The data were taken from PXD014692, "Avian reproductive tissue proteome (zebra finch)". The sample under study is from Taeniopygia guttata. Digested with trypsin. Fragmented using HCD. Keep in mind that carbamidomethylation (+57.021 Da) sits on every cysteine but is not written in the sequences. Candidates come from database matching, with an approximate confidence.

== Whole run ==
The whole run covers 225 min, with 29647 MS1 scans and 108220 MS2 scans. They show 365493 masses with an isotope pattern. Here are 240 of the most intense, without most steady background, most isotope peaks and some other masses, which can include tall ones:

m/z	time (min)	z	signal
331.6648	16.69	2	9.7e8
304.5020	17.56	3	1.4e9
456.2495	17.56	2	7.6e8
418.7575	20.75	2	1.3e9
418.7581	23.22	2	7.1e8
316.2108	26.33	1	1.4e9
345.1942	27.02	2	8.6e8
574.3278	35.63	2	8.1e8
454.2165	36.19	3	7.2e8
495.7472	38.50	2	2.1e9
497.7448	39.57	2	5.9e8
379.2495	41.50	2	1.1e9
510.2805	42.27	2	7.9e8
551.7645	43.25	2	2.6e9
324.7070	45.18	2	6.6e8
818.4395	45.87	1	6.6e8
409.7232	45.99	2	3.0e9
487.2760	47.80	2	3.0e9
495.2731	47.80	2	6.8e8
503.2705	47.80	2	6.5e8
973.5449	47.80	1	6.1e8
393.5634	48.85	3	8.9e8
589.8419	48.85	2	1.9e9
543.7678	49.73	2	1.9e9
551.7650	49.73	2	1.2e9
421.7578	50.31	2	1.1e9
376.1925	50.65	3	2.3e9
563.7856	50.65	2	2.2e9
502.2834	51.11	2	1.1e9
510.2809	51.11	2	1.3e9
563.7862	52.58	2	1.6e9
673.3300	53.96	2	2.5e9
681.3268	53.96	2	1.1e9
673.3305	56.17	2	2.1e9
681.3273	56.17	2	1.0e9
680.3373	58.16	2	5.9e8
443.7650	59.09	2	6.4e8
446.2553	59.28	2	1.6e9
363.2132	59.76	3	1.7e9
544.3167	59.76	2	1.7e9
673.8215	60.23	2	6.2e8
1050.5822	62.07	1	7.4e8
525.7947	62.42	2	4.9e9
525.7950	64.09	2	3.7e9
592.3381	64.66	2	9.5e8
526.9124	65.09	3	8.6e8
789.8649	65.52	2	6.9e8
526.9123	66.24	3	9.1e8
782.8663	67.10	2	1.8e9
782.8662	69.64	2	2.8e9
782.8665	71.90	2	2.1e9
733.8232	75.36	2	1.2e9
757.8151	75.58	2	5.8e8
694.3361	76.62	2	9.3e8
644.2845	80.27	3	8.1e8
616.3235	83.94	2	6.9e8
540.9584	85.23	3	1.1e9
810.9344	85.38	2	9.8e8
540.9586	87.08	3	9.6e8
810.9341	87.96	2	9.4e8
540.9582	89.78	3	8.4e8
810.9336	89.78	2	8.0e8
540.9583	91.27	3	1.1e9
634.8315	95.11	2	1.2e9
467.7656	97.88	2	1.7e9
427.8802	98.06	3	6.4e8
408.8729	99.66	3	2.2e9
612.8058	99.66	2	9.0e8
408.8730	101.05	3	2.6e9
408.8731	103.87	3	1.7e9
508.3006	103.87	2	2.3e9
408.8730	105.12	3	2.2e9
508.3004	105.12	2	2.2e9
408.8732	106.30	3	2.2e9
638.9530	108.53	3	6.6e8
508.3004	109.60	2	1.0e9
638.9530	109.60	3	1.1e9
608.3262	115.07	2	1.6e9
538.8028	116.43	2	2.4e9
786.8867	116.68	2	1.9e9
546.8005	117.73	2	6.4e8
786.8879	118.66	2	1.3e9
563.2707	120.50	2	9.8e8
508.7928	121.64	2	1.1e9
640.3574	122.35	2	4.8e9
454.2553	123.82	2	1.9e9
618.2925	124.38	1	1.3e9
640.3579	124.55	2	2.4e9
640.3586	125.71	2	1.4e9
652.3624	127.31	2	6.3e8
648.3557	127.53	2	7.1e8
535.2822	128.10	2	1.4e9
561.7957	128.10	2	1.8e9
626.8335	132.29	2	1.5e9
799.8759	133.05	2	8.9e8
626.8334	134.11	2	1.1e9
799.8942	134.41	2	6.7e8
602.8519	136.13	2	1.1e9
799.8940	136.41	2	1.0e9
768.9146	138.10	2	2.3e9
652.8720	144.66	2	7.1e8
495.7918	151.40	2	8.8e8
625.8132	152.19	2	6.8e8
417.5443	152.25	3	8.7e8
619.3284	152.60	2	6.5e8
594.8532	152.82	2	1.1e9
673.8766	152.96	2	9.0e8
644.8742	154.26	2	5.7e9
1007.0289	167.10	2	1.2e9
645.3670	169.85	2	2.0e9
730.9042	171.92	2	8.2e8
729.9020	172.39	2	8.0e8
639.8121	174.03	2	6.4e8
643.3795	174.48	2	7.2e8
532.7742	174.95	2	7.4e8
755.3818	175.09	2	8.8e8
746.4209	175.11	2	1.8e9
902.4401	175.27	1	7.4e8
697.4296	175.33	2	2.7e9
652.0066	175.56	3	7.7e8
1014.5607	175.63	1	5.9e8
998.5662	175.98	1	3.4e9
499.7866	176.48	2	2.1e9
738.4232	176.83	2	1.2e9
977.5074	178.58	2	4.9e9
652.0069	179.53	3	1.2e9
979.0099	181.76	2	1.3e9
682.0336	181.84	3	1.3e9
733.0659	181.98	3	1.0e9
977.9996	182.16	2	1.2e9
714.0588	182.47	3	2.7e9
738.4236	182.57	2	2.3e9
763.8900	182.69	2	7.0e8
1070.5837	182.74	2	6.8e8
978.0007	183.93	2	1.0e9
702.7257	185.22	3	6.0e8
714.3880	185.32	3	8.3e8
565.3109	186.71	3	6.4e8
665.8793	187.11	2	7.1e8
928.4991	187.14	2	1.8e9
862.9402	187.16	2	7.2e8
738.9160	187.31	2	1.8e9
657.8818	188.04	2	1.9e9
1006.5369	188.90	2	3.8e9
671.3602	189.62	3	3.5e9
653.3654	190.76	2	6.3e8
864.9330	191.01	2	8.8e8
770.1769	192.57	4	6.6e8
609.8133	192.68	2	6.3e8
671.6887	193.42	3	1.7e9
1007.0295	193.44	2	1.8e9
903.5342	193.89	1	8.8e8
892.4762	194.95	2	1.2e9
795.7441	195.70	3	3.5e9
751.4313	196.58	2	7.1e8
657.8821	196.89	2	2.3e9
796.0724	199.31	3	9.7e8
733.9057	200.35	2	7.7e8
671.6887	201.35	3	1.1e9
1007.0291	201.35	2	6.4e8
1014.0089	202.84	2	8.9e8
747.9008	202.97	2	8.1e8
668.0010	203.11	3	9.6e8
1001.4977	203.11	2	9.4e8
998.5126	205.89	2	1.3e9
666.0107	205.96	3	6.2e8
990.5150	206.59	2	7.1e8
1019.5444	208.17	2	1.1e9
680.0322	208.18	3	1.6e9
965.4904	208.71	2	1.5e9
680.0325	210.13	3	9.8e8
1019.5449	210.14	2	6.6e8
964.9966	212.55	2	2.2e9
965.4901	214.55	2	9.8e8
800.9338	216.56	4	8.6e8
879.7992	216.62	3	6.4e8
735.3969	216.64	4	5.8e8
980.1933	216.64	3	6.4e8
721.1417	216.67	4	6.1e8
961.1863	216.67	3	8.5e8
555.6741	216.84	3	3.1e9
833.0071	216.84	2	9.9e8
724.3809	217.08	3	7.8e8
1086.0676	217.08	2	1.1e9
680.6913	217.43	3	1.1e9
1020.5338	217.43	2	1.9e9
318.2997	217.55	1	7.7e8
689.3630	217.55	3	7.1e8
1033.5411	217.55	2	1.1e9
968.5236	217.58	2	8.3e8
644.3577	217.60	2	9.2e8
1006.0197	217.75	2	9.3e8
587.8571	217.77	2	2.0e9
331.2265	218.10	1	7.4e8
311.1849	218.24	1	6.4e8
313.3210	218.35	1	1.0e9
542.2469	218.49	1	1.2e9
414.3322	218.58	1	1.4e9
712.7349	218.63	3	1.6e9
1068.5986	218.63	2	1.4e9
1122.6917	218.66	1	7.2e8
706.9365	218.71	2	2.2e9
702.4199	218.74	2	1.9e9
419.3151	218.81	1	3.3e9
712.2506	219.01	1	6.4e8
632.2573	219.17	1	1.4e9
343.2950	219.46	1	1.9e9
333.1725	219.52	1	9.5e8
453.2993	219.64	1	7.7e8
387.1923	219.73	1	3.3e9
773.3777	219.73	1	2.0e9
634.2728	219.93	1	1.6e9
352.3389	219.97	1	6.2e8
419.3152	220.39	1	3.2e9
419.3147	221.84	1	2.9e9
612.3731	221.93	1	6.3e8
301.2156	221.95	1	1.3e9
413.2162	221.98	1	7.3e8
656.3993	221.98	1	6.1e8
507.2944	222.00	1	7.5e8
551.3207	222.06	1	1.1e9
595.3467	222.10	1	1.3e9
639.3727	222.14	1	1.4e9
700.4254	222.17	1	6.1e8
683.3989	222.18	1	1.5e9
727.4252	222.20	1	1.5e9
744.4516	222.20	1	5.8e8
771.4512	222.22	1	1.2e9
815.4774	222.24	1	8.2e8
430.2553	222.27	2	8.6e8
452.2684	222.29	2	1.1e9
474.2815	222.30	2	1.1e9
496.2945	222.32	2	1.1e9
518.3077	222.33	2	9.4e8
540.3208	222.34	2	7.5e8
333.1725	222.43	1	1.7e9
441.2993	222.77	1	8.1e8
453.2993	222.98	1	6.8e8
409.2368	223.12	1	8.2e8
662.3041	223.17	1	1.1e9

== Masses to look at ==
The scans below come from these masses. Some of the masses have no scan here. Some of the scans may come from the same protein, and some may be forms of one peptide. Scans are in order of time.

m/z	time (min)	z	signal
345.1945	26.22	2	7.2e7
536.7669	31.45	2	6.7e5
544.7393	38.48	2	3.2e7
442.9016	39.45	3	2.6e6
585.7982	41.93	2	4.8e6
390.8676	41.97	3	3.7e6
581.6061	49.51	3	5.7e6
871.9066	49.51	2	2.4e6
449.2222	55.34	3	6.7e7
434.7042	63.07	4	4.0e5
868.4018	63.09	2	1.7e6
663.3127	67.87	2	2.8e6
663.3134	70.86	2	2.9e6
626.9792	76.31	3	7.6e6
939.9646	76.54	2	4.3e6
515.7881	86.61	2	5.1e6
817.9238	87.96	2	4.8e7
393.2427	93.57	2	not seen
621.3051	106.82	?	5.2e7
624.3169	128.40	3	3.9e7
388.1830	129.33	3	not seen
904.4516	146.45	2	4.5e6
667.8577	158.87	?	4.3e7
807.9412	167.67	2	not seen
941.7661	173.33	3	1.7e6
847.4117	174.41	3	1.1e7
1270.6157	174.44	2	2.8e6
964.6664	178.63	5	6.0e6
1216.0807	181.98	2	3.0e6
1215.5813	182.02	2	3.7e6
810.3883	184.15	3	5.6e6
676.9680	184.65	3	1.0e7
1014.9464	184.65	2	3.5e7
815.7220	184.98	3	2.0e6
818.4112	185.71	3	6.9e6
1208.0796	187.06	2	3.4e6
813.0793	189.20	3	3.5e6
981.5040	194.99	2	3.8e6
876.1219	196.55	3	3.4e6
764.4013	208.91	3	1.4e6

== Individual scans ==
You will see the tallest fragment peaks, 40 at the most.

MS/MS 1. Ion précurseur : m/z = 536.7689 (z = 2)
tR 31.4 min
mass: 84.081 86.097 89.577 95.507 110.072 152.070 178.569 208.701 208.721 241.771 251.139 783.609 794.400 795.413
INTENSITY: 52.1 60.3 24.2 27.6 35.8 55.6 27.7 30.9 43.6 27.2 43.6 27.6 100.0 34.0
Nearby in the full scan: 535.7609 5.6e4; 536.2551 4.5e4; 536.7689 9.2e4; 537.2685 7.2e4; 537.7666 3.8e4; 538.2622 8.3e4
Peptide: YNYKEEVK (55%)
From: Centrosomal protein 290 (CEP290, A0A674GD20), if the peptide is right
Peak labels: 795.413 [y_6+], 84.081 [imm K-NH3]

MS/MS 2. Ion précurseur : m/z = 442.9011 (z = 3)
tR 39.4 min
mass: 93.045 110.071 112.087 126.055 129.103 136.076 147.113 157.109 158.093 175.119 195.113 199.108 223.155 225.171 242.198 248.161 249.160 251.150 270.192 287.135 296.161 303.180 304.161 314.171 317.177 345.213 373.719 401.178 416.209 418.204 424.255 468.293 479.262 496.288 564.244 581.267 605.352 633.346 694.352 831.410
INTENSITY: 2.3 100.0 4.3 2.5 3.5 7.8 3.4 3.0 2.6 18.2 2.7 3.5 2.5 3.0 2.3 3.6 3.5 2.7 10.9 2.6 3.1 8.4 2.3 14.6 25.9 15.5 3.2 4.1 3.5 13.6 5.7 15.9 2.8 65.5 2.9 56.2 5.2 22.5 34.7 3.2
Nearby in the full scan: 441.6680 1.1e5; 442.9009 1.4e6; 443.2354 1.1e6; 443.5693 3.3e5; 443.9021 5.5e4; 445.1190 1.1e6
Peptide: RLPEHLYNER (99%)
From: Cytochrome b-c1 complex subunit 7 (LOC100219261, B5FZH4)
Peak labels: 175.119 [y_1+], 304.161 [y_2+], 418.204 [y_3+], 581.267 [y_4+], 694.352 [y_5+], 831.410 [y_6+], 416.209 [y_6++], 270.192 [b_2+], 496.288 [b_4+], 633.346 [b_5+], 317.177 [b_5++], 373.719 [b_6++], 157.109 [y_1-H2O+], 158.093 [y_1-NH3+], 287.135 [y_2-NH3+], 401.178 [y_3-NH3+], 564.244 [y_4-NH3+], 479.262 [b_4-NH3+], 242.198 [a_2+], 468.293 [a_4+], 605.352 [a_5+], 223.155 [HL-CO internal], 251.150 [HL internal], 110.071 [imm H], 112.087 [imm R-NH3], 136.076 [imm Y]

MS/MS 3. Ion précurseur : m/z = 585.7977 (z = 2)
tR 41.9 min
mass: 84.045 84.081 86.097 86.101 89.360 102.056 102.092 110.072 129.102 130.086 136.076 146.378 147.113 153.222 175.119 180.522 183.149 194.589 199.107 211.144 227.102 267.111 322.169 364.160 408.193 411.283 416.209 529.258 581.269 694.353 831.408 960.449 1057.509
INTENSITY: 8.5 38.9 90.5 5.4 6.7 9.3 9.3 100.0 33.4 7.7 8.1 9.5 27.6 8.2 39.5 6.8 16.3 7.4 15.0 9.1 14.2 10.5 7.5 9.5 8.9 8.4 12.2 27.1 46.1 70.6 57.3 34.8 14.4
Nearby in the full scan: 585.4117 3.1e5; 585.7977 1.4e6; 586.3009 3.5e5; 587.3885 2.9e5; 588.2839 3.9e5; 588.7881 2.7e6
Compared with scan 2, this peptide measures about 156.10 Da lighter. The peaks in common include scan 2's y_1+, y_4+, y_5+, y_6+ and y_6++.
Peptide: LPEHLYNER (99%)
From: Cytochrome b-c1 complex subunit 7 (LOC100219261, B5FZH4)
Peak labels: 175.119 [y_1+], 581.269 [y_4+], 694.353 [y_5+], 831.408 [y_6+], 416.209 [y_6++], 960.449 [y_7+], 1057.509 [y_8+], 529.258 [y_8++], 211.144 [b_2+], 183.149 [a_2+], 199.107 [PE-CO internal], 227.102 [PE internal], 267.111 [EH internal], 364.160 [PEH internal], 84.045 [imm E-H2O], 86.097 [imm L/I], 102.056 [imm E], 110.072 [imm H], 136.076 [imm Y]

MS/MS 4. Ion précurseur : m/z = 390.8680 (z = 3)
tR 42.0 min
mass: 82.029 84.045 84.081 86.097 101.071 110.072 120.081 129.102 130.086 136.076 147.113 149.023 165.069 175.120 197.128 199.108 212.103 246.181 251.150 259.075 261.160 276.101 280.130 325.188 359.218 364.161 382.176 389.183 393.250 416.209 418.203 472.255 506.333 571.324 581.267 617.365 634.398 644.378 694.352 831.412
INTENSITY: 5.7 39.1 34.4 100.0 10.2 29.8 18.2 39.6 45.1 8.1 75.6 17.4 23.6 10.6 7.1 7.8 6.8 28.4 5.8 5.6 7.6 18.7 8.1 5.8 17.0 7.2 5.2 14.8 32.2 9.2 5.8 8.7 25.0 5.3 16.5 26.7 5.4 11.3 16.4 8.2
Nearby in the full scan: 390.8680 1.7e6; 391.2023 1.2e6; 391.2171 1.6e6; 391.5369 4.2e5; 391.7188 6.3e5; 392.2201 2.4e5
Same neutral mass as scan 3, at another charge and at about the same time. Recurring here: scan 3's y_1+, y_4+, y_5+, y_6+ and y_6++.
Peptide: LPEHLYNER (99%)
From: Cytochrome b-c1 complex subunit 7 (LOC100219261, B5FZH4)
Peak labels: 175.120 [y_1+], 418.203 [y_3+], 581.267 [y_4+], 694.352 [y_5+], 831.412 [y_6+], 416.209 [y_6++], 364.161 [PEH internal], 84.045 [imm E-H2O], 86.097 [imm L/I], 110.072 [imm H], 136.076 [imm Y]

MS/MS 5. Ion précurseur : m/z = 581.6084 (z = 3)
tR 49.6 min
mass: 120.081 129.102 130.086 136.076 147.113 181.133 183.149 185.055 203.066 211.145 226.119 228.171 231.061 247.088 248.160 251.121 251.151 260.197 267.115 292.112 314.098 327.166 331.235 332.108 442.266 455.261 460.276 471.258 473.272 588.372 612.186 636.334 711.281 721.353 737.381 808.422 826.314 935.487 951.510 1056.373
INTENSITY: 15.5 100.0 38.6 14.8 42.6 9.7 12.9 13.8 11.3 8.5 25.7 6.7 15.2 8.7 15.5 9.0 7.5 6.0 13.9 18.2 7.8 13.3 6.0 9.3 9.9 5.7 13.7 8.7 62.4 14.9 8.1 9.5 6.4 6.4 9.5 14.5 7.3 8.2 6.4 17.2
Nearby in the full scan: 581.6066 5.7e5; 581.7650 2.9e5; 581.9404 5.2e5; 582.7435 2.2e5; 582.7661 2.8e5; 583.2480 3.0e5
Peptide: DDTLHEDDDVKEALK (99%)
From: Cytochrome b-c1 complex subunit 7 (LOC100219261, B5FZH4)
Peak labels: 147.113 [y_1+], 260.197 [y_2+], 331.235 [y_3+], 460.276 [y_4+], 588.372 [y_5+], 231.061 [b_2+], 332.108 [b_3+], 826.314 [b_7+], 1056.373 [b_9+], 129.102 [y_1-H2O+], 130.086 [y_1-NH3+], 442.266 [y_4-H2O+], 314.098 [b_3-H2O+], 203.066 [a_2+]

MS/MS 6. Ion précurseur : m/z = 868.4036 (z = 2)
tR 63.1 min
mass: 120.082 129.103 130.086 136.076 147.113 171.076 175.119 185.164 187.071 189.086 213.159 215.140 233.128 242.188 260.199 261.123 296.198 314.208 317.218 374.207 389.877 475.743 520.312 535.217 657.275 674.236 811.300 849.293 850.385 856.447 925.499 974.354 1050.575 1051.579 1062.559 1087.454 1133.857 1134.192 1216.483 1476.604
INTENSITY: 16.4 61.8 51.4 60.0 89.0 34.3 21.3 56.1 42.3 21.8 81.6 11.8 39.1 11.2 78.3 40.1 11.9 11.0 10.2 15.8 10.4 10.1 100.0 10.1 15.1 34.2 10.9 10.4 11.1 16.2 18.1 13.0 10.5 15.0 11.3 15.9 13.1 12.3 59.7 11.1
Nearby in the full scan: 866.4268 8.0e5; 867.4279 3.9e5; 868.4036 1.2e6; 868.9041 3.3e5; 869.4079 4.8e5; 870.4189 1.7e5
Peptide: YEEDHHYLEPYLK (99%)
From: Cytochrome b-c1 complex subunit 7 (LOC100219261, B5FZH4)
Peak labels: 147.113 [y_1+], 260.199 [y_2+], 520.312 [y_4+], 925.499 [y_7+], 1062.559 [y_8+], 674.236 [b_5+], 811.300 [b_6+], 974.354 [b_7+], 1087.454 [b_8+], 1216.483 [b_9+], 657.275 [b_10++], 1476.604 [b_11+], 129.103 [y_1-H2O+], 130.086 [y_1-NH3+], 242.188 [y_2-H2O+], 535.217 [b_8-H2O++], 233.128 [PY-CO internal], 261.123 [PY internal], 374.207 [PYL internal], 136.076 [imm Y]

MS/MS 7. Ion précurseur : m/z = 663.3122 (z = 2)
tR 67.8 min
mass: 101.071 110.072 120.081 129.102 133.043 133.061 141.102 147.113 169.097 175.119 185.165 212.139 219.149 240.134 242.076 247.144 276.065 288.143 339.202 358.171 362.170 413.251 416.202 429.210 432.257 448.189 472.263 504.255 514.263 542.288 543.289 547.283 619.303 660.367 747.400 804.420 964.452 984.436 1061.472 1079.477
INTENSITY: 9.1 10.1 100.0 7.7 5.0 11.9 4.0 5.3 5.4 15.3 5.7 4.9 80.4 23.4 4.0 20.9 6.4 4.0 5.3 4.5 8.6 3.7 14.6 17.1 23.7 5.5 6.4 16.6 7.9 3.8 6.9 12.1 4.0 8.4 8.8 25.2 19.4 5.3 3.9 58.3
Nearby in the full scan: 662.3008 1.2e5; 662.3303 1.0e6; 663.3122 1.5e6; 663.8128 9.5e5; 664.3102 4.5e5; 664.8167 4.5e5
Peptide: FVDCGSIDGSIR (99%)
From: NPC intracellular cholesterol transporter 2 (NPC2, H1A123)
Peak labels: 175.119 [y_1+], 432.257 [y_4+], 547.283 [y_5+], 660.367 [y_6+], 747.400 [y_7+], 804.420 [y_8+], 964.452 [y_9+], 1079.477 [y_10+], 247.144 [b_2+], 362.170 [b_3+], 1061.472 [y_10-H2O+], 219.149 [a_2+], 276.065 [DC internal], 120.081 [imm F], 133.043 [imm C(cam)]

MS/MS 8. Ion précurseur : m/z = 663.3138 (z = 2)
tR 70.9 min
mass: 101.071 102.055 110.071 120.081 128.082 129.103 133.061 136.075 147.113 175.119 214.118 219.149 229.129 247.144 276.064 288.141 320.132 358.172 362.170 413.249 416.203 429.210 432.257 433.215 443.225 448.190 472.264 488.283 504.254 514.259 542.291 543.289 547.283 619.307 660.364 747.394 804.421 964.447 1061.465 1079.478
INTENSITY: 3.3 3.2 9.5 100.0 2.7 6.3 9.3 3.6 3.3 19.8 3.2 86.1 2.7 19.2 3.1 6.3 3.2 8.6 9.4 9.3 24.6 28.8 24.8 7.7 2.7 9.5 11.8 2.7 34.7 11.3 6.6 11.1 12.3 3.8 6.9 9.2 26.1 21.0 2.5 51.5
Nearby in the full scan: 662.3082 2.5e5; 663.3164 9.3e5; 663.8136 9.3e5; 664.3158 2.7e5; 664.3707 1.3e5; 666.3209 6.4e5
The same precursor as scan 7, but 3 min later. Shared peaks include scan 7's y_1+, y_4+, y_5+, y_6+, y_7+, y_8+, y_9+ and y_10+.
Peptide: FVDCGSIDGSIR (99%)
From: NPC intracellular cholesterol transporter 2 (NPC2, H1A123)
Peak labels: 175.119 [y_1+], 432.257 [y_4+], 547.283 [y_5+], 660.364 [y_6+], 747.394 [y_7+], 804.421 [y_8+], 964.447 [y_9+], 1079.478 [y_10+], 247.144 [b_2+], 362.170 [b_3+], 1061.465 [y_10-H2O+], 219.149 [a_2+], 276.064 [DC internal], 120.081 [imm F]

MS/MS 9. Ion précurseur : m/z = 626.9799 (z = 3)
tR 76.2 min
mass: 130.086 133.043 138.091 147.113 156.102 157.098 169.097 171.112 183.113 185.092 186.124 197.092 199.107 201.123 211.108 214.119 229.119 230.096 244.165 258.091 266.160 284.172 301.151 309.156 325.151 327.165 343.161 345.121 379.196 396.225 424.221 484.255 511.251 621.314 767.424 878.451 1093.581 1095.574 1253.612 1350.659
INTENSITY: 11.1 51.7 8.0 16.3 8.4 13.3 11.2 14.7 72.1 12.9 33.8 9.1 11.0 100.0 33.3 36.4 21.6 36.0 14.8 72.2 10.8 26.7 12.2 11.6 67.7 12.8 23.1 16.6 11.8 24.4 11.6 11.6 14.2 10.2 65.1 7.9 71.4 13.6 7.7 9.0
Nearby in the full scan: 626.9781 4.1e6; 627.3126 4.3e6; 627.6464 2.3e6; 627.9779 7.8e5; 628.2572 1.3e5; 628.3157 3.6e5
Peptide: EVNVSPCPTQPCLLHK (99%)
From: NPC intracellular cholesterol transporter 2 (NPC2, H1A123)
Peak labels: 147.113 [y_1+], 284.172 [y_2+], 767.424 [y_6+], 1093.581 [y_9+], 1253.612 [y_10+], 1350.659 [y_11+], 229.119 [b_2+], 343.161 [b_3+], 130.086 [y_1-NH3+], 266.160 [y_2-H2O+], 878.451 [y_7-NH3+], 211.108 [b_2-H2O+], 325.151 [b_3-H2O+], 424.221 [b_4-H2O+], 511.251 [b_5-H2O+], 201.123 [a_2+], 157.098 [SP-CO internal], 171.112 [PT-CO internal], 185.092 [SP internal], 186.124 [VN-CO internal], 199.107 [PT internal], 214.119 [VN internal], 230.096 [PC-CO internal], 258.091 [PC internal], 301.151 [NVS internal], 309.156 [PTQ-H2O internal], 327.165 [PTQ internal], 345.121 [SPC internal], 484.255 [PCLL internal], 621.314 [PCLLH internal], 133.043 [imm C(cam)]

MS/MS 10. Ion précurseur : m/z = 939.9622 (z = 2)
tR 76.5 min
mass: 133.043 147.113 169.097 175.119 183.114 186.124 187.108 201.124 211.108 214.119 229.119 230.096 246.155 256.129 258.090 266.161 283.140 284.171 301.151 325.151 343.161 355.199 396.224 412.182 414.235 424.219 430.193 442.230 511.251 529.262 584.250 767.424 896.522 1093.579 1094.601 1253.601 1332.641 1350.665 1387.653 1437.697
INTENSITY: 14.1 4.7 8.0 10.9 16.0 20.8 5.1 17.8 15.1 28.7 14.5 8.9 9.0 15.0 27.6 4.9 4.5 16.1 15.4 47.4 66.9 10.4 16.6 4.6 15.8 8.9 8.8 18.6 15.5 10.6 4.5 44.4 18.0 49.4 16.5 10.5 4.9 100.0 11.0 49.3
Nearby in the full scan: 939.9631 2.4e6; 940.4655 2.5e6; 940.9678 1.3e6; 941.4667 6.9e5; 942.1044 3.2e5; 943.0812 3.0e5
The same neutral mass as scan 9, at another charge and at about the same time. Shared peaks include scan 9's b_2+, b_3+, y_1+, y_2+, y_6+, y_9+, y_10+ and y_11+.
Peptide: EVNVSPCPTQPCLLHK (99%)
From: NPC intracellular cholesterol transporter 2 (NPC2, H1A123)
Peak labels: 147.113 [y_1+], 284.171 [y_2+], 767.424 [y_6+], 1093.579 [y_9+], 1253.601 [y_10+], 1350.665 [y_11+], 1437.697 [y_12+], 229.119 [b_2+], 343.161 [b_3+], 442.230 [b_4+], 529.262 [b_5+], 266.161 [y_2-H2O+], 1332.641 [y_11-H2O+], 211.108 [b_2-H2O+], 325.151 [b_3-H2O+], 424.219 [b_4-H2O+], 511.251 [b_5-H2O+], 201.124 [a_2+], 414.235 [a_4+], 169.097 [VS-H2O internal], 186.124 [VN-CO internal], 187.108 [VS internal], 214.119 [VN internal], 230.096 [PC-CO internal], 258.090 [PC internal], 283.140 [NVS-H2O internal], 301.151 [NVS internal], 584.250 [PCPTQ internal], 133.043 [imm C(cam)]

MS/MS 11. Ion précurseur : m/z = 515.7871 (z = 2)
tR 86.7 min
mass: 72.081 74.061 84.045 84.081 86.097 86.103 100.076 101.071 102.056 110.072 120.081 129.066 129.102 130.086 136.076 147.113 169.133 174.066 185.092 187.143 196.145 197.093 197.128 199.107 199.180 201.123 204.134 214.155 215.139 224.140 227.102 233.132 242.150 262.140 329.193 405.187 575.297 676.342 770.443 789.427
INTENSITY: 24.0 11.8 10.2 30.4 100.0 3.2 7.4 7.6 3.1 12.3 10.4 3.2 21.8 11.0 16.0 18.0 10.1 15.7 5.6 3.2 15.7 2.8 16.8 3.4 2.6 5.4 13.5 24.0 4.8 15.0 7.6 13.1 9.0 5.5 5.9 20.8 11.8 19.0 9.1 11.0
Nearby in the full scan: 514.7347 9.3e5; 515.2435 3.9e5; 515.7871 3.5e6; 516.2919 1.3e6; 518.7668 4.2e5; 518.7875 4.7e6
Peptide: QILTPMAQ[Deamidated]K (35%); QLRNEKDK (15%)
The evidence is split between these peptides.
From: Pumilio homolog 3 (PUM3, H0Z4N0), if the peptide is right
Peak labels (first sequence): 147.113 [y_1+], 676.342 [y_6+], 789.427 [y_7+], 242.150 [b_2+], 129.102 [y_1-H2O+], 130.086 [y_1-NH3+], 224.140 [b_2-H2O+], 101.071 [a_1+], 214.155 [a_2+], 74.061 [imm T], 84.045 [imm Q-NH3], 84.081 [imm K-NH3], 86.097 [imm L/I]

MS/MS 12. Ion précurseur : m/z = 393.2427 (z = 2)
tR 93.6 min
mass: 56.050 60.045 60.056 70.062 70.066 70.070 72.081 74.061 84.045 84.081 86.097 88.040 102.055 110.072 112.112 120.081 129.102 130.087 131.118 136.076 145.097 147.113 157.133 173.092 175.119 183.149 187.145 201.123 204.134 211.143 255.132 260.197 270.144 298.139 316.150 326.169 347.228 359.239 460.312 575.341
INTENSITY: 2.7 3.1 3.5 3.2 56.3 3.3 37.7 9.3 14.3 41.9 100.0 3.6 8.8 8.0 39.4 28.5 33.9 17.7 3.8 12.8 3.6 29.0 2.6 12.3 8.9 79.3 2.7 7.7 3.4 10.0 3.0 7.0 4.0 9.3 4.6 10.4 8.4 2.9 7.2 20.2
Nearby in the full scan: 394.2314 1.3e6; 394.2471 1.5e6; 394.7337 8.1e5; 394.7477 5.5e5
Peptide: [Delta:H(2)C(2)]-ALDLSLK (45%); [Delta:H(2)C(2)]-ALDISIK (45%)
I/L variants: identical fragment masses.
From: Cytochrome b-c1 complex subunit 7 (LOC100219261, B5FZH4)
Peak labels (first sequence): 147.113 [y_1+], 260.197 [y_2+], 347.228 [y_3+], 460.312 [y_4+], 575.341 [y_5+], 211.143 [b_2+], 326.169 [b_3+], 129.102 [y_1-H2O+], 130.087 [y_1-NH3+], 70.066 [a_1+], 183.149 [a_2+], 201.123 [LS internal], 298.139 [DLS-H2O internal], 316.150 [DLS internal], 60.045 [imm S], 84.081 [imm K-NH3], 86.097 [imm L/I], 88.040 [imm D]

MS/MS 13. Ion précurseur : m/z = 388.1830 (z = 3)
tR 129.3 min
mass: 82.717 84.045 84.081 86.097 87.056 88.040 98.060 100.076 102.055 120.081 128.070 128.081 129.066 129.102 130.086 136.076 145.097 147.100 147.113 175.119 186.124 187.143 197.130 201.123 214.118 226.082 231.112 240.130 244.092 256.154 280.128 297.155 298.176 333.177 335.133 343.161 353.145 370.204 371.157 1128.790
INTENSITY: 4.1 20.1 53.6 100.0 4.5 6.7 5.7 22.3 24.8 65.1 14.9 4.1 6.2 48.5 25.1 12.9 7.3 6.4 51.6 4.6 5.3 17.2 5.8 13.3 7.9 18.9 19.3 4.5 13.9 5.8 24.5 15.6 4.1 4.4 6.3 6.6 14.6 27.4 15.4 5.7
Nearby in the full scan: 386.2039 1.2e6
Peptide: none found

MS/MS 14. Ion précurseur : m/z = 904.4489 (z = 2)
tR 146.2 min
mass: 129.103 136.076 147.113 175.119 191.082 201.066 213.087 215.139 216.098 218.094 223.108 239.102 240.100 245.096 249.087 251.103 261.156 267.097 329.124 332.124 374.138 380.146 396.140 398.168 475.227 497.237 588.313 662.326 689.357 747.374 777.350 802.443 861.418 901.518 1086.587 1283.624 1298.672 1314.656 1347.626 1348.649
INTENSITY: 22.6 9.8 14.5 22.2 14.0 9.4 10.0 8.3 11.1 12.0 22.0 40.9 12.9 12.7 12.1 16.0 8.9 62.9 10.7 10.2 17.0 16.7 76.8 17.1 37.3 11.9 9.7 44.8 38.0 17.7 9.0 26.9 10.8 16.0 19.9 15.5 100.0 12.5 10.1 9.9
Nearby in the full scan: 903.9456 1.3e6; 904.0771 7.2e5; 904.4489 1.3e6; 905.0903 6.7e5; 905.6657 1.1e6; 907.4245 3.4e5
Peptide: ITMLEM[Oxidation]KELNERQ[Deamidated]R (35%)
From: Centrosomal protein 290 (CEP290, A0A674GD20), if the peptide is right
Peak labels: 175.119 [y_1+], 215.139 [b_2+], 588.313 [b_5+], 1348.649 [b_11+]

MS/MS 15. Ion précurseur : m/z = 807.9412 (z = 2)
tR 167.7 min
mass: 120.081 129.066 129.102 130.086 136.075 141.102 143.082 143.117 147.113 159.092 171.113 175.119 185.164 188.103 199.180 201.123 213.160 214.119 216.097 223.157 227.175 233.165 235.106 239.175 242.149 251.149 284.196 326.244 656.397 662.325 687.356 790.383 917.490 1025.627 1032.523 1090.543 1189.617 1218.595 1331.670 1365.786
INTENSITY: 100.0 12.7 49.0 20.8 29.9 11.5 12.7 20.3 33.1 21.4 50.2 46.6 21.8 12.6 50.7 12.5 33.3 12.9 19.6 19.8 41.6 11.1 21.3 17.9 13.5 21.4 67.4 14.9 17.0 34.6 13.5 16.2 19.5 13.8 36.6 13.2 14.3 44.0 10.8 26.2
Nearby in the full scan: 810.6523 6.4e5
Peptide: VAIIWDSSSPVEALK (99%)
From: Cytokine induced apoptosis inhibitor 1 (CIAPIN1, H0Z3P9)
Peak labels: 147.113 [y_1+], 656.397 [y_6+], 917.490 [y_9+], 1032.523 [y_10+], 1218.595 [y_11+], 1331.670 [y_12+], 171.113 [b_2+], 284.196 [b_3+], 129.102 [y_1-H2O+], 130.086 [y_1-NH3+], 143.117 [a_2+], 159.092 [imm W]

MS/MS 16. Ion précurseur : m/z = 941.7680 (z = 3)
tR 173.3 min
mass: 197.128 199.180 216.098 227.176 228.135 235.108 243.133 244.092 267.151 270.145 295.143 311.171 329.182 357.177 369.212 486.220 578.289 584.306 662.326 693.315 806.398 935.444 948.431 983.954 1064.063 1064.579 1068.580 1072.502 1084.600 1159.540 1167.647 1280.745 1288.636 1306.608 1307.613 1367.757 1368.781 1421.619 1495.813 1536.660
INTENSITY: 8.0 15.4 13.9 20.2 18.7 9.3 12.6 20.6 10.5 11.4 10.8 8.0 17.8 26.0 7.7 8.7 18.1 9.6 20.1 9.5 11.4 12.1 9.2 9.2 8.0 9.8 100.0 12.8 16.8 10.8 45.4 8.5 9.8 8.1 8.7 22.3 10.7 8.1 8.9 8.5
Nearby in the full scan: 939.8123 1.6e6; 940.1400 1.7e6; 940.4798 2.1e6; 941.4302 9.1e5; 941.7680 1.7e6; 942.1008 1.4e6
Peptide: IGGELEEQAVM[Oxidation]LDDFSHELDSTQSR as its M+1 isotope (98%)
From: Syntaxin 6 (STX6, H1A425)
Peak labels: 578.289 [y_5+], 693.315 [y_6+], 806.398 [y_7+], 935.444 [y_8+], 1072.502 [y_9+], 1159.540 [y_10+], 1306.608 [y_11+], 1421.619 [y_12+], 1536.660 [y_13+], 948.431 [y_16++], 983.954 [y_17++], 228.135 [b_3+], 357.177 [b_4+], 329.182 [a_4+], 244.092 [GGE internal], 1307.613 [y_11+ isotope]

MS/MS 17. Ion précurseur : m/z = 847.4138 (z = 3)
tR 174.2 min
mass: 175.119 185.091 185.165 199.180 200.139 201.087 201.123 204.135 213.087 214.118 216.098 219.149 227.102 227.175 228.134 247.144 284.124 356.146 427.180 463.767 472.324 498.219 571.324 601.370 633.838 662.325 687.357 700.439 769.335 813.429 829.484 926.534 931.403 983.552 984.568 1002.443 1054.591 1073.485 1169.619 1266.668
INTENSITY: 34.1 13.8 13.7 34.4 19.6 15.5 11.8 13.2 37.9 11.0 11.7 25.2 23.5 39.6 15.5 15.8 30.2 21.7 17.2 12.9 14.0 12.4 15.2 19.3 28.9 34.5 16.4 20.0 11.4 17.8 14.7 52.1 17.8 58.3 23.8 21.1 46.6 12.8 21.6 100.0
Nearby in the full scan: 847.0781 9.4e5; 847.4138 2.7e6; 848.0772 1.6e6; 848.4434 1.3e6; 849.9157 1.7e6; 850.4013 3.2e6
Peptide: FVEEPEEAAAAEPDAGPEVEALLR as its M+1 isotope (99%)
From: Actin-related protein 2/3 complex subunit 5 (ARPC5L, A0A674GIG2)
Peak labels: 175.119 [y_1+], 472.324 [y_4+], 601.370 [y_5+], 700.439 [y_6+], 829.484 [y_7+], 926.534 [y_8+], 463.767 [y_8++], 983.552 [y_9+], 1054.591 [y_10+], 1169.619 [y_11+], 1266.668 [y_12+], 633.838 [y_12++], 247.144 [b_2+], 931.403 [b_8+], 1002.443 [b_9+], 1073.485 [b_10+], 219.149 [a_2+], 185.091 [PD-CO internal], 199.180 [LL-CO internal], 201.087 [EA internal], 213.087 [PD internal], 214.118 [AAA internal], 227.102 [EP internal], 227.175 [LL internal], 284.124 [PDA internal], 356.146 [EEP internal], 427.180 [PEEA internal], 498.219 [PEEAA internal]

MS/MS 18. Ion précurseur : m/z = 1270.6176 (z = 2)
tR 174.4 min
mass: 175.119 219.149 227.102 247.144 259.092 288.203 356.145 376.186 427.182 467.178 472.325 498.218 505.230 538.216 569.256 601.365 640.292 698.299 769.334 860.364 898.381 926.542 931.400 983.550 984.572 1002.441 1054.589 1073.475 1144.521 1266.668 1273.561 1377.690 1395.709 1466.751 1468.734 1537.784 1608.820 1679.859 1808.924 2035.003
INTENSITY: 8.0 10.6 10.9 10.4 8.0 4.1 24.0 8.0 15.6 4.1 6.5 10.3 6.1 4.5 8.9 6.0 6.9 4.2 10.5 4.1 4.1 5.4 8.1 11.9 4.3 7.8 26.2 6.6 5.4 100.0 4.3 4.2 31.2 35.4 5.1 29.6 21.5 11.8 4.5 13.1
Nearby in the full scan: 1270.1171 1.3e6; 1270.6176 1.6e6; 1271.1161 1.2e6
Peptide: FVEEPEEAAAAEPDAGPEVEALLR as its M+1 isotope (99%)
From: Actin-related protein 2/3 complex subunit 5 (ARPC5L, A0A674GIG2)
Peak labels: 175.119 [y_1+], 288.203 [y_2+], 472.325 [y_4+], 601.365 [y_5+], 983.550 [y_9+], 1054.589 [y_10+], 1266.668 [y_12+], 1395.709 [y_13+], 1466.751 [y_14+], 1537.784 [y_15+], 1608.820 [y_16+], 1679.859 [y_17+], 2035.003 [y_20+], 247.144 [b_2+], 376.186 [b_3+], 505.230 [b_4+], 860.364 [b_7+], 931.400 [b_8+], 1002.441 [b_9+], 1073.475 [b_10+], 1144.521 [b_11+], 1273.561 [b_12+], 1377.690 [y_13-H2O+], 219.149 [a_2+], 227.102 [EP internal], 259.092 [EE internal], 356.145 [EEP internal], 427.182 [PEEA internal], 498.218 [PEEAA internal], 569.256 [PEEAAA internal]

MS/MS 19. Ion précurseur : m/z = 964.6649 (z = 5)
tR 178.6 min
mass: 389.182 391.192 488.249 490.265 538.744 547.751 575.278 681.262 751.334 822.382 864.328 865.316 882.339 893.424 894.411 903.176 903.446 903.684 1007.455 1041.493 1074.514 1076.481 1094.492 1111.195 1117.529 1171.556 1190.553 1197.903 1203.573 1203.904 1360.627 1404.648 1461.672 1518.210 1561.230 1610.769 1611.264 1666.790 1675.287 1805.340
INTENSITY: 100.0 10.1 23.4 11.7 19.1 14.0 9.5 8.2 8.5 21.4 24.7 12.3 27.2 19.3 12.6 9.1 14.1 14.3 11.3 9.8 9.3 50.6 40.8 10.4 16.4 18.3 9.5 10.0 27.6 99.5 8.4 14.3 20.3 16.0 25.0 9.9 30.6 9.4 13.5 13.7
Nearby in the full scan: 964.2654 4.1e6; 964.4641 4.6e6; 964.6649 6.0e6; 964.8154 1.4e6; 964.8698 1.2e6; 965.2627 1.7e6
Peptide: no reliable match

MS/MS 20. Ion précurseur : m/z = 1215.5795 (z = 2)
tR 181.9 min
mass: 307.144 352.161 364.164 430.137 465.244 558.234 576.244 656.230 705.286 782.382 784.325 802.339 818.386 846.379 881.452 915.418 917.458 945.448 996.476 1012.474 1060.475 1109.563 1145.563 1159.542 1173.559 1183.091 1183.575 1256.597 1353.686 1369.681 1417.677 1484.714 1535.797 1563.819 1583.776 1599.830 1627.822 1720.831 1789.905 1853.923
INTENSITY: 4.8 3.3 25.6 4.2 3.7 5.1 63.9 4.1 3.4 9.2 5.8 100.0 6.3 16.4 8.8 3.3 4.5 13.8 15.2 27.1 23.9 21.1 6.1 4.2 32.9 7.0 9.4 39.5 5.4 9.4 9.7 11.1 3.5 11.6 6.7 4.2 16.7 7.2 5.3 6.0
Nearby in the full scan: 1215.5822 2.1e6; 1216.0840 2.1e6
Peptide: VYGEM[Oxidation]LHVDIPFPIPEPDGCK as its M+1 isotope (99%)
From: NPC intracellular cholesterol transporter 2 (NPC2, H1A123)
Peak labels: 307.144 [y_2+], 364.164 [y_3+], 576.244 [y_5+], 705.286 [y_6+], 802.339 [y_7+], 915.418 [y_8+], 1012.474 [y_9+], 1159.542 [y_10+], 1256.597 [y_11+], 1369.681 [y_12+], 1484.714 [y_13+], 1583.776 [y_14+], 1720.831 [y_15+], 917.458 [y_16++], 846.379 [b_7+], 945.448 [b_8+], 1060.475 [b_9+], 1173.559 [b_10+], 1417.677 [b_12+], 1627.822 [b_14+], 1853.923 [b_16+], 558.234 [y_5-H2O+], 784.325 [y_7-H2O+], 782.382 [b_7-CH4SO+], 881.452 [b_8-CH4SO+], 996.476 [b_9-CH4SO+], 1109.563 [b_10-CH4SO+], 1353.686 [b_12-CH4SO+], 1563.819 [b_14-CH4SO+], 1789.905 [b_16-CH4SO+], 818.386 [a_7+], 1145.563 [a_10+], 1599.830 [a_14+], 352.161 [HVD internal], 430.137 [PDGC internal], 465.244 [LHVD internal], 656.230 [PEPDGC internal]

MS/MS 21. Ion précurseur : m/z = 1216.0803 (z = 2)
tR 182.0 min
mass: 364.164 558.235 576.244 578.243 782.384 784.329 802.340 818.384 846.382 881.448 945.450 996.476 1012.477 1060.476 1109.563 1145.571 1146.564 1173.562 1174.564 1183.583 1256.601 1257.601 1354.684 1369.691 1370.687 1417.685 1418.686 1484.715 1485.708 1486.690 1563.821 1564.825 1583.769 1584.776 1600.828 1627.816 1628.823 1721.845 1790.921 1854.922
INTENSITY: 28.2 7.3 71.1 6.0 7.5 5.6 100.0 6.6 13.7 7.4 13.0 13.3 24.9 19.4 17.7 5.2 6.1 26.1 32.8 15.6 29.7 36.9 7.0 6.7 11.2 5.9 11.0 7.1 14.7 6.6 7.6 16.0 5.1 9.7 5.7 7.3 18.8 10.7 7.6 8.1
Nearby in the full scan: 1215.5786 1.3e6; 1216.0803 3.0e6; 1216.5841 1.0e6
Peptide: VYGEM[Oxidation]LHVDIPFPIPEPDGCK as its M+2 isotope (85%)
From: NPC intracellular cholesterol transporter 2 (NPC2, H1A123)
Peak labels: 364.164 [y_3+], 576.244 [y_5+], 802.340 [y_7+], 1012.477 [y_9+], 1256.601 [y_11+], 1369.691 [y_12+], 1484.715 [y_13+], 1583.769 [y_14+], 846.382 [b_7+], 945.450 [b_8+], 1060.476 [b_9+], 1173.562 [b_10+], 1417.685 [b_12+], 1627.816 [b_14+], 558.235 [y_5-H2O+], 784.329 [y_7-H2O+], 782.384 [b_7-CH4SO+], 881.448 [b_8-CH4SO+], 996.476 [b_9-CH4SO+], 1109.563 [b_10-CH4SO+], 1563.821 [b_14-CH4SO+], 818.384 [a_7+], 1145.571 [a_10+], 1146.564 [a_10+ isotope], 1174.564 [b_10+ isotope], 1257.601 [y_11+ isotope], 1370.687 [y_12+ isotope], 1418.686 [b_12+ isotope], 1485.708 [y_13+ isotope], 1564.825 [b_14-CH4SO+ isotope], 1584.776 [y_14+ isotope], 1628.823 [b_14+ isotope]

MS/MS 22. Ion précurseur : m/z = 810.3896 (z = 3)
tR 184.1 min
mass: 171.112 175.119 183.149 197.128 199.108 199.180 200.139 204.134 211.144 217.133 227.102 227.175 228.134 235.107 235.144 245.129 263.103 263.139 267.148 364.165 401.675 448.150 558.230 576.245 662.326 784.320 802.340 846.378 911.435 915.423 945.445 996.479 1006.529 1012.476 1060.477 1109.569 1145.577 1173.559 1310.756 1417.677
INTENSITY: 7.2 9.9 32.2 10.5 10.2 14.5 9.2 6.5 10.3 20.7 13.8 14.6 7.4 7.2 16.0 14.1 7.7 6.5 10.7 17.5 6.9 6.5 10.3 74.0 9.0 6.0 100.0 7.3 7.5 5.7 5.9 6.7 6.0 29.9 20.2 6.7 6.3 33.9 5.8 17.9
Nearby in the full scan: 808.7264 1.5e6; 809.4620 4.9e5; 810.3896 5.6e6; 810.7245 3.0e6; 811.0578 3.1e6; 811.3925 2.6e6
Peptide: VYGEM[Oxidation]LHVDIPFPIPEPDGCK (99%)
From: NPC intracellular cholesterol transporter 2 (NPC2, H1A123)
Peak labels: 364.165 [y_3+], 576.245 [y_5+], 802.340 [y_7+], 401.675 [y_7++], 915.423 [y_8+], 1012.476 [y_9+], 263.139 [b_2+], 846.378 [b_7+], 945.445 [b_8+], 1060.477 [b_9+], 1173.559 [b_10+], 1417.677 [b_12+], 558.230 [y_5-H2O+], 245.129 [b_2-H2O+], 996.479 [b_9-CH4SO+], 1109.569 [b_10-CH4SO+], 235.144 [a_2+], 183.149 [IP-CO internal], 199.108 [PE-CO internal], 211.144 [IP internal], 227.102 [PE internal]

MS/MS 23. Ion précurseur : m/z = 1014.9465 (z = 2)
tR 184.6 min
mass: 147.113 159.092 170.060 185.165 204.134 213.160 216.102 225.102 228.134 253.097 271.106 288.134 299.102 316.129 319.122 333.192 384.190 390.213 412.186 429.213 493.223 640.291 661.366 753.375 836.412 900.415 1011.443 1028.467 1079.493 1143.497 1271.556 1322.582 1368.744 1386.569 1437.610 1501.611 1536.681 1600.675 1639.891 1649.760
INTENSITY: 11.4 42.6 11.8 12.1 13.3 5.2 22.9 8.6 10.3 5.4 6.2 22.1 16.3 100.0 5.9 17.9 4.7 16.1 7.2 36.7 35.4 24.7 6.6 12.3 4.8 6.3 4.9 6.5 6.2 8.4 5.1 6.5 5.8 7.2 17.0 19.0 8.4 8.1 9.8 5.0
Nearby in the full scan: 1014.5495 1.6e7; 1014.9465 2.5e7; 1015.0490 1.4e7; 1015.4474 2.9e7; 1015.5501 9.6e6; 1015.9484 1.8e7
Peptide: WELVDDQDQM[Oxidation]LFCWK (99%)
From: NPC intracellular cholesterol transporter 2 (NPC2, H1A123)
Peak labels: 147.113 [y_1+], 333.192 [y_2+], 493.223 [y_3+], 640.291 [y_4+], 753.375 [y_5+], 900.415 [y_6+], 1028.467 [y_7+], 1143.497 [y_8+], 1271.556 [y_9+], 1386.569 [y_10+], 1501.611 [y_11+], 1600.675 [y_12+], 316.129 [b_2+], 429.213 [b_3+], 836.412 [y_6-CH4SO+], 1011.443 [y_7-NH3+], 1079.493 [y_8-CH4SO+], 1322.582 [y_10-CH4SO+], 1437.610 [y_11-CH4SO+], 1536.681 [y_12-CH4SO+], 1649.760 [y_13-CH4SO+], 288.134 [a_2+], 185.165 [LV-CO internal], 213.160 [LV internal], 159.092 [imm W]

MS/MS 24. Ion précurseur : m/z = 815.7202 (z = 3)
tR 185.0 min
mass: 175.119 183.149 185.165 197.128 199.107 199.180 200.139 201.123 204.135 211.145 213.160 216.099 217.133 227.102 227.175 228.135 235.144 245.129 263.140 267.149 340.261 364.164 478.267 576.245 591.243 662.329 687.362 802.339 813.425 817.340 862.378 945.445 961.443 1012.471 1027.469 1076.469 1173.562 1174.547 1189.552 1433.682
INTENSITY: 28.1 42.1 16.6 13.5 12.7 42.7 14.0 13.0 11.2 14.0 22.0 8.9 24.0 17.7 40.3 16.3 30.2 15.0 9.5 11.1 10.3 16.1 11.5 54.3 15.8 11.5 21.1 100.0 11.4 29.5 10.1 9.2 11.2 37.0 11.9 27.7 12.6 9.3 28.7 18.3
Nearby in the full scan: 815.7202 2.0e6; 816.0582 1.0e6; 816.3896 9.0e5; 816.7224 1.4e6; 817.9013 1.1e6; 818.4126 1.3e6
Compared with scan 22, this peptide measures about 15.99 Da heavier. The peaks in common include scan 22's b_2+, y_3+, y_5+, y_7+ and y_9+. Moved by the same mass: scan 22's b_7+ to 862.378, b_8+ to 961.443, b_9+ to 1076.469, b_10+ to 1189.552, b_12+ to 1433.682.
Peptide: VYGEM[Dioxidation]LHVDIPFPIPEPDGCK (85%)
From: NPC intracellular cholesterol transporter 2 (NPC2, H1A123)
Peak labels: 364.164 [y_3+], 576.245 [y_5+], 802.339 [y_7+], 1012.471 [y_9+], 263.140 [b_2+], 862.378 [b_7+], 961.443 [b_8+], 1076.469 [b_9+], 1189.552 [b_10+], 1433.682 [b_12+], 245.129 [b_2-H2O+], 235.144 [a_2+], 183.149 [IP-CO internal], 199.107 [PE-CO internal], 211.145 [IP internal], 227.102 [PE internal]

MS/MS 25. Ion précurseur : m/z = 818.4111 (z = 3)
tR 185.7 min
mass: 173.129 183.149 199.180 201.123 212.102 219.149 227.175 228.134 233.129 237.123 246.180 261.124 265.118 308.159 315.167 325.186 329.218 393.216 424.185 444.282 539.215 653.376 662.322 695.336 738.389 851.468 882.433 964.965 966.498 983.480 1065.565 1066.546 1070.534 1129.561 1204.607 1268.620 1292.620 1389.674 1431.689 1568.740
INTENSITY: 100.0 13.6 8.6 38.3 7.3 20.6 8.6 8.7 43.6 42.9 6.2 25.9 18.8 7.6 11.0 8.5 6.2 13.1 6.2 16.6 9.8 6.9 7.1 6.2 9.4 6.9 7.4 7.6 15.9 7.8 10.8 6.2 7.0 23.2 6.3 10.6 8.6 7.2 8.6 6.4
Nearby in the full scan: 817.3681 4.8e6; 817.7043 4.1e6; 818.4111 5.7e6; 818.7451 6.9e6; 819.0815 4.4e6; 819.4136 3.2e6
Peptide: SINPLGGFVHYGEVTNDFIM[Oxidation]VK (99%)
From: Large ribosomal subunit protein uL3 (RPL3, H0ZJ17)
Peak labels: 246.180 [y_2+], 393.216 [y_3+], 653.376 [y_5+], 882.433 [y_7+], 983.480 [y_8+], 1268.620 [y_11+], 1431.689 [y_12+], 1568.740 [y_13+], 964.965 [y_17++], 201.123 [b_2+], 315.167 [b_3+], 329.218 [y_3-CH4SO+], 173.129 [a_2+], 228.134 [LGG internal], 325.186 [INP internal]
Probable co-eluting peptide: FVPYYDLFM[Oxidation]PSLK/2 at m/z 818.41, with 444.282 [y_4+], 738.389 [y_6+], 851.468 [y_7+], 966.498 [y_8+], 1129.561 [y_9+], 1292.620 [y_10+], 1389.674 [y_11+]

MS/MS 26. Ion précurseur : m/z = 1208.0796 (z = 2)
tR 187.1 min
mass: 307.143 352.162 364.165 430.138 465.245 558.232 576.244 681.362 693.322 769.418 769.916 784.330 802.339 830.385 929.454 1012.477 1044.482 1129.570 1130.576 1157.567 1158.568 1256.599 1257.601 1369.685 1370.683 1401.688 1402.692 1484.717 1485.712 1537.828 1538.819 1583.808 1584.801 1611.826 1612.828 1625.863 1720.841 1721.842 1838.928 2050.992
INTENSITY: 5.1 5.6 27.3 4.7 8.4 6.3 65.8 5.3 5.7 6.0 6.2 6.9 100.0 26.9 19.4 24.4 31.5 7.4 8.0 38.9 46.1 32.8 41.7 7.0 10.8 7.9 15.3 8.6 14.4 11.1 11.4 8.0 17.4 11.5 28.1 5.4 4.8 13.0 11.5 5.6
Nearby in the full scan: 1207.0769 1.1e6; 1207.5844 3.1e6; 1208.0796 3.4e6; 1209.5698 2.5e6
Peptide: VYGEMLHVDIPFPIPEPDGCK as its M+2 isotope (99%)
From: NPC intracellular cholesterol transporter 2 (NPC2, H1A123)
Peak labels: 307.143 [y_2+], 364.165 [y_3+], 576.244 [y_5+], 802.339 [y_7+], 1012.477 [y_9+], 1256.599 [y_11+], 1369.685 [y_12+], 1484.717 [y_13+], 1720.841 [y_15+], 693.322 [b_6+], 830.385 [b_7+], 929.454 [b_8+], 1044.482 [b_9+], 1157.567 [b_10+], 1401.688 [b_12+], 1611.826 [b_14+], 558.232 [y_5-H2O+], 784.330 [y_7-H2O+], 1129.570 [a_10+], 352.162 [HVD internal], 430.138 [PDGC internal], 465.245 [LHVD internal], 681.362 [PFPIPE internal], 1130.576 [a_10+ isotope], 1158.568 [b_10+ isotope], 1257.601 [y_11+ isotope], 1370.683 [y_12+ isotope], 1402.692 [b_12+ isotope], 1485.712 [y_13+ isotope], 1612.828 [b_14+ isotope], 1721.842 [y_15+ isotope]

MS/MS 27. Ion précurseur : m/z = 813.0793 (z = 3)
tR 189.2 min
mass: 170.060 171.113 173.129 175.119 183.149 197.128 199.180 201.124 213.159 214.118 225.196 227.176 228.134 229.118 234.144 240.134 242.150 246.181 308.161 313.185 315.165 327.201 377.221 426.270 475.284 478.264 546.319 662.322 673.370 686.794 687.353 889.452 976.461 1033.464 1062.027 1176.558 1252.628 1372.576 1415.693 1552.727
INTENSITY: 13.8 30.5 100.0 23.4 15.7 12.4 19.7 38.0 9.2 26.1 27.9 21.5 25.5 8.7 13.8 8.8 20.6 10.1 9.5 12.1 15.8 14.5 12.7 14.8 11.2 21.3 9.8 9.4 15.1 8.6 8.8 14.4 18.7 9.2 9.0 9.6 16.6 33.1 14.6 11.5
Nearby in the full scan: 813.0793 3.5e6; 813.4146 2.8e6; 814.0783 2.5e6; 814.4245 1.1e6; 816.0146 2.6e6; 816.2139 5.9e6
Compared with scan 25, this peptide measures about 16.00 Da lighter. Shared peaks include that scan's b_2+, b_3+ and y_2+. Shifted by that mass: that scan's y_3+ to 377.221, y_11+ to 1252.628, y_12+ to 1415.693, y_13+ to 1552.727.
Peptide: SINPLGGFVHYGEVTNDFIMVK (90%)
From: Large ribosomal subunit protein uL3 (RPL3, H0ZJ17)
Peak labels: 246.181 [y_2+], 377.221 [y_3+], 1252.628 [y_11+], 1415.693 [y_12+], 1552.727 [y_13+], 1062.027 [y_19++], 201.124 [b_2+], 315.165 [b_3+], 173.129 [a_2+], 228.134 [LGG internal]

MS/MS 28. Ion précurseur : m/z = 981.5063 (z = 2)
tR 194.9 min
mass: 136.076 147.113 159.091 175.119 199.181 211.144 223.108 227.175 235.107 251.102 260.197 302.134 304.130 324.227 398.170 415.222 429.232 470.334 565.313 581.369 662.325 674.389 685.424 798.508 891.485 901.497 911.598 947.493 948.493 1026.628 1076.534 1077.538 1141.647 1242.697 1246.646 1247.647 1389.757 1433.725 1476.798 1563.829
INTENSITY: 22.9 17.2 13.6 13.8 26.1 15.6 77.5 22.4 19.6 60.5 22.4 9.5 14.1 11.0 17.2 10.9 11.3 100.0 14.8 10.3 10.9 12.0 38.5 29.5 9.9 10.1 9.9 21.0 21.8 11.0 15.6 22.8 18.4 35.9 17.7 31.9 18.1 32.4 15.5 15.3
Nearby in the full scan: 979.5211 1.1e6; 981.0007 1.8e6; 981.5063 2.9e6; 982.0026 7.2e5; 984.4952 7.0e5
Peptide: SYFSSFTDDIISQPLLK as its M+1 isotope (99%)
From: Mitochondrial import receptor subunit TOM70 (TOMM70, H0ZTU1)
Peak labels: 147.113 [y_1+], 260.197 [y_2+], 470.334 [y_4+], 685.424 [y_6+], 798.508 [y_7+], 911.598 [y_8+], 1026.628 [y_9+], 1141.647 [y_10+], 1242.697 [y_11+], 1389.757 [y_12+], 1476.798 [y_13+], 1563.829 [y_14+], 251.102 [b_2+], 398.170 [b_3+], 581.369 [y_5-NH3+], 223.108 [a_2+], 199.181 [II-CO internal], 211.144 [PL internal], 227.175 [II internal], 235.107 [FS internal], 324.227 [PLL internal], 429.232 [DIIS internal], 136.076 [imm Y]

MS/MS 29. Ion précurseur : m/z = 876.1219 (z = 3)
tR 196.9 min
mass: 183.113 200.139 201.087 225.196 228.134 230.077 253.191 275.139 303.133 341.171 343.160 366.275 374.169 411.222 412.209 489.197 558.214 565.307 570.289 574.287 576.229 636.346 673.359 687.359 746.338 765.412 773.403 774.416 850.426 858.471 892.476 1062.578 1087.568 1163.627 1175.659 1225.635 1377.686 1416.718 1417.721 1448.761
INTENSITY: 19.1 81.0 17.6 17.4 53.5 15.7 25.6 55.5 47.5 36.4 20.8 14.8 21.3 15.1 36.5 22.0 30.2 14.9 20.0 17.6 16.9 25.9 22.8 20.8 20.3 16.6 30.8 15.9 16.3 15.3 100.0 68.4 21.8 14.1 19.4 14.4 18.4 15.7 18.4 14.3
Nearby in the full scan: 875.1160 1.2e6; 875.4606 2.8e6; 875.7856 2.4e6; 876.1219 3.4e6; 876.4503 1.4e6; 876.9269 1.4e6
Peptide: TVDTKQAQ[Deamidated]ELAKSYGIPFIETSAK (35%); TVDTKQAQELAKSYGIPFIETSAK as its M+1 isotope (15%); TVDTKQ[Deamidated]AQELAKSYGIPFIETSAK (10%)
Deamidation and a 13C precursor both add about 1 Da.
From: small monomeric GTPase (NRAS, H0YRV5), if the peptide is right
Peak labels (first sequence): 892.476 [y_8+], 1062.578 [y_10+], 1225.635 [y_11+], 673.359 [b_6+], 200.139 [y_2-H2O+], 183.113 [b_2-H2O+]

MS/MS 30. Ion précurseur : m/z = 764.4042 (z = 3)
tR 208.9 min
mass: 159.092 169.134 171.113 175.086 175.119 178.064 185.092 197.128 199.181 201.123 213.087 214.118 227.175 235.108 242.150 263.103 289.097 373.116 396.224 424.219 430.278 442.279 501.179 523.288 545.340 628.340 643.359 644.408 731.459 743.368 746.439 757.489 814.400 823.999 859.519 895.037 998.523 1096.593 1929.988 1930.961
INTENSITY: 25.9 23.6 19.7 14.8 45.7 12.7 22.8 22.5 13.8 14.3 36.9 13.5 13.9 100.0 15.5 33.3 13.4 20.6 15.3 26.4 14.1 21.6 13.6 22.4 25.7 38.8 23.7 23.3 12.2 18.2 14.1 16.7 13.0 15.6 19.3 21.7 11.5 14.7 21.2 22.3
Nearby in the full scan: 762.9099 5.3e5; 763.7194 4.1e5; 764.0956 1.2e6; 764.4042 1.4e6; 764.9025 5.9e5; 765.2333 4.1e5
Peptide: no peptide assigned

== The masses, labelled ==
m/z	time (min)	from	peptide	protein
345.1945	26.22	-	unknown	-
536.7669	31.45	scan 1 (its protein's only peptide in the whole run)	YNYKEEVK (uncertain)	CEP290, if the peptide is right (rests on one peptide)
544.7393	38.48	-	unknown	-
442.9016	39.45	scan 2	RLPEHLYNER	Cytochrome b-c1 complex subunit 7 (B5FZH4)
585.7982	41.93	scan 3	LPEHLYNER	Cytochrome b-c1 complex subunit 7 (B5FZH4)
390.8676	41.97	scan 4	LPEHLYNER	Cytochrome b-c1 complex subunit 7 (B5FZH4)
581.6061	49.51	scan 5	DDTLHEDDDVKEALK	Cytochrome b-c1 complex subunit 7 (B5FZH4)
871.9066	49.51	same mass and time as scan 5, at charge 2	DDTLHEDDDVKEALK	Cytochrome b-c1 complex subunit 7 (B5FZH4)
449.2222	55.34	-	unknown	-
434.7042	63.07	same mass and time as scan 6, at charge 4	YEEDHHYLEPYLK	Cytochrome b-c1 complex subunit 7 (B5FZH4)
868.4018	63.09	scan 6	YEEDHHYLEPYLK	Cytochrome b-c1 complex subunit 7 (B5FZH4)
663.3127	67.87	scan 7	FVDCGSIDGSIR	NPC2
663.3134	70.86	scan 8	FVDCGSIDGSIR	NPC2
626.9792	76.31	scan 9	EVNVSPCPTQPCLLHK	NPC2
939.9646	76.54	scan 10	EVNVSPCPTQPCLLHK	NPC2
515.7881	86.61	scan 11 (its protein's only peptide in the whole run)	QILTPMAQ[Deamidated]K (only a guess)	PUM3, if the peptide is right (rests on one peptide)
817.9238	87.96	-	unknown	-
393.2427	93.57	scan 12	[Delta:H(2)C(2)]-ALDLSLK (I or L uncertain)	Cytochrome b-c1 complex subunit 7 (B5FZH4)
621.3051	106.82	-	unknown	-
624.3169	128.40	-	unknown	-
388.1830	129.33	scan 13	unknown	-
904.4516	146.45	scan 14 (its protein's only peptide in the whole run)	ITMLEM[Oxidation]KELNERQ[Deamidated]R (only a guess)	CEP290, if the peptide is right (rests on one peptide)
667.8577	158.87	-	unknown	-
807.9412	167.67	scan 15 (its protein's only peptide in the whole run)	VAIIWDSSSPVEALK	CIAPIN1 (rests on one peptide)
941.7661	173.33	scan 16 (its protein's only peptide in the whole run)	IGGELEEQAVM[Oxidation]LDDFSHELDSTQSR as its M+1 isotope	STX6 (rests on one peptide)
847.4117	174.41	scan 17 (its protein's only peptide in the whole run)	FVEEPEEAAAAEPDAGPEVEALLR as its M+1 isotope	ARPC5L (rests on one peptide)
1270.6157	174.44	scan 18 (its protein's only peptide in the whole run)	FVEEPEEAAAAEPDAGPEVEALLR as its M+1 isotope	ARPC5L (rests on one peptide)
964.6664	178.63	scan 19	unknown	-
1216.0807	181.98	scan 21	VYGEM[Oxidation]LHVDIPFPIPEPDGCK as its M+2 isotope	NPC2
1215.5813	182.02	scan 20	VYGEM[Oxidation]LHVDIPFPIPEPDGCK as its M+1 isotope	NPC2
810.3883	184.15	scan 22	VYGEM[Oxidation]LHVDIPFPIPEPDGCK	NPC2
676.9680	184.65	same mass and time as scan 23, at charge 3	WELVDDQDQM[Oxidation]LFCWK	NPC2
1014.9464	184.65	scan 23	WELVDDQDQM[Oxidation]LFCWK	NPC2
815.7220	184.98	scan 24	VYGEM[Dioxidation]LHVDIPFPIPEPDGCK	NPC2
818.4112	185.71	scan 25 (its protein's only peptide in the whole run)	SINPLGGFVHYGEVTNDFIM[Oxidation]VK	RPL3 (rests on one peptide)
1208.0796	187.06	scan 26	VYGEMLHVDIPFPIPEPDGCK as its M+2 isotope	NPC2
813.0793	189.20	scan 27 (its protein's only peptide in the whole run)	SINPLGGFVHYGEVTNDFIMVK	RPL3 (rests on one peptide)
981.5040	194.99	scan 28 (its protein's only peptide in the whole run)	SYFSSFTDDIISQPLLK as its M+1 isotope	TOMM70 (rests on one peptide)
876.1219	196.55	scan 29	TVDTKQAQ[Deamidated]ELAKSYGIPFIETSAK (only a guess)	NRAS, if the peptide is right
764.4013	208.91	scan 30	unknown	-

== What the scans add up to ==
- Scans 2, 3, 4, 5, 6 and 12: 5 peptides of Cytochrome b-c1 complex subunit 7 (LOC100219261, B5FZH4). These scans cover residues 35-59, 66-72 and 84-96 of its 111 residues.
- Scans 7, 8, 9, 10, 20, 21, 22, 23, 24 and 26: 4 peptides of NPC intracellular cholesterol transporter 2 (NPC2, H1A123). These scans cover residues 25-52, 75-95 and 129-143 of its 150 residues.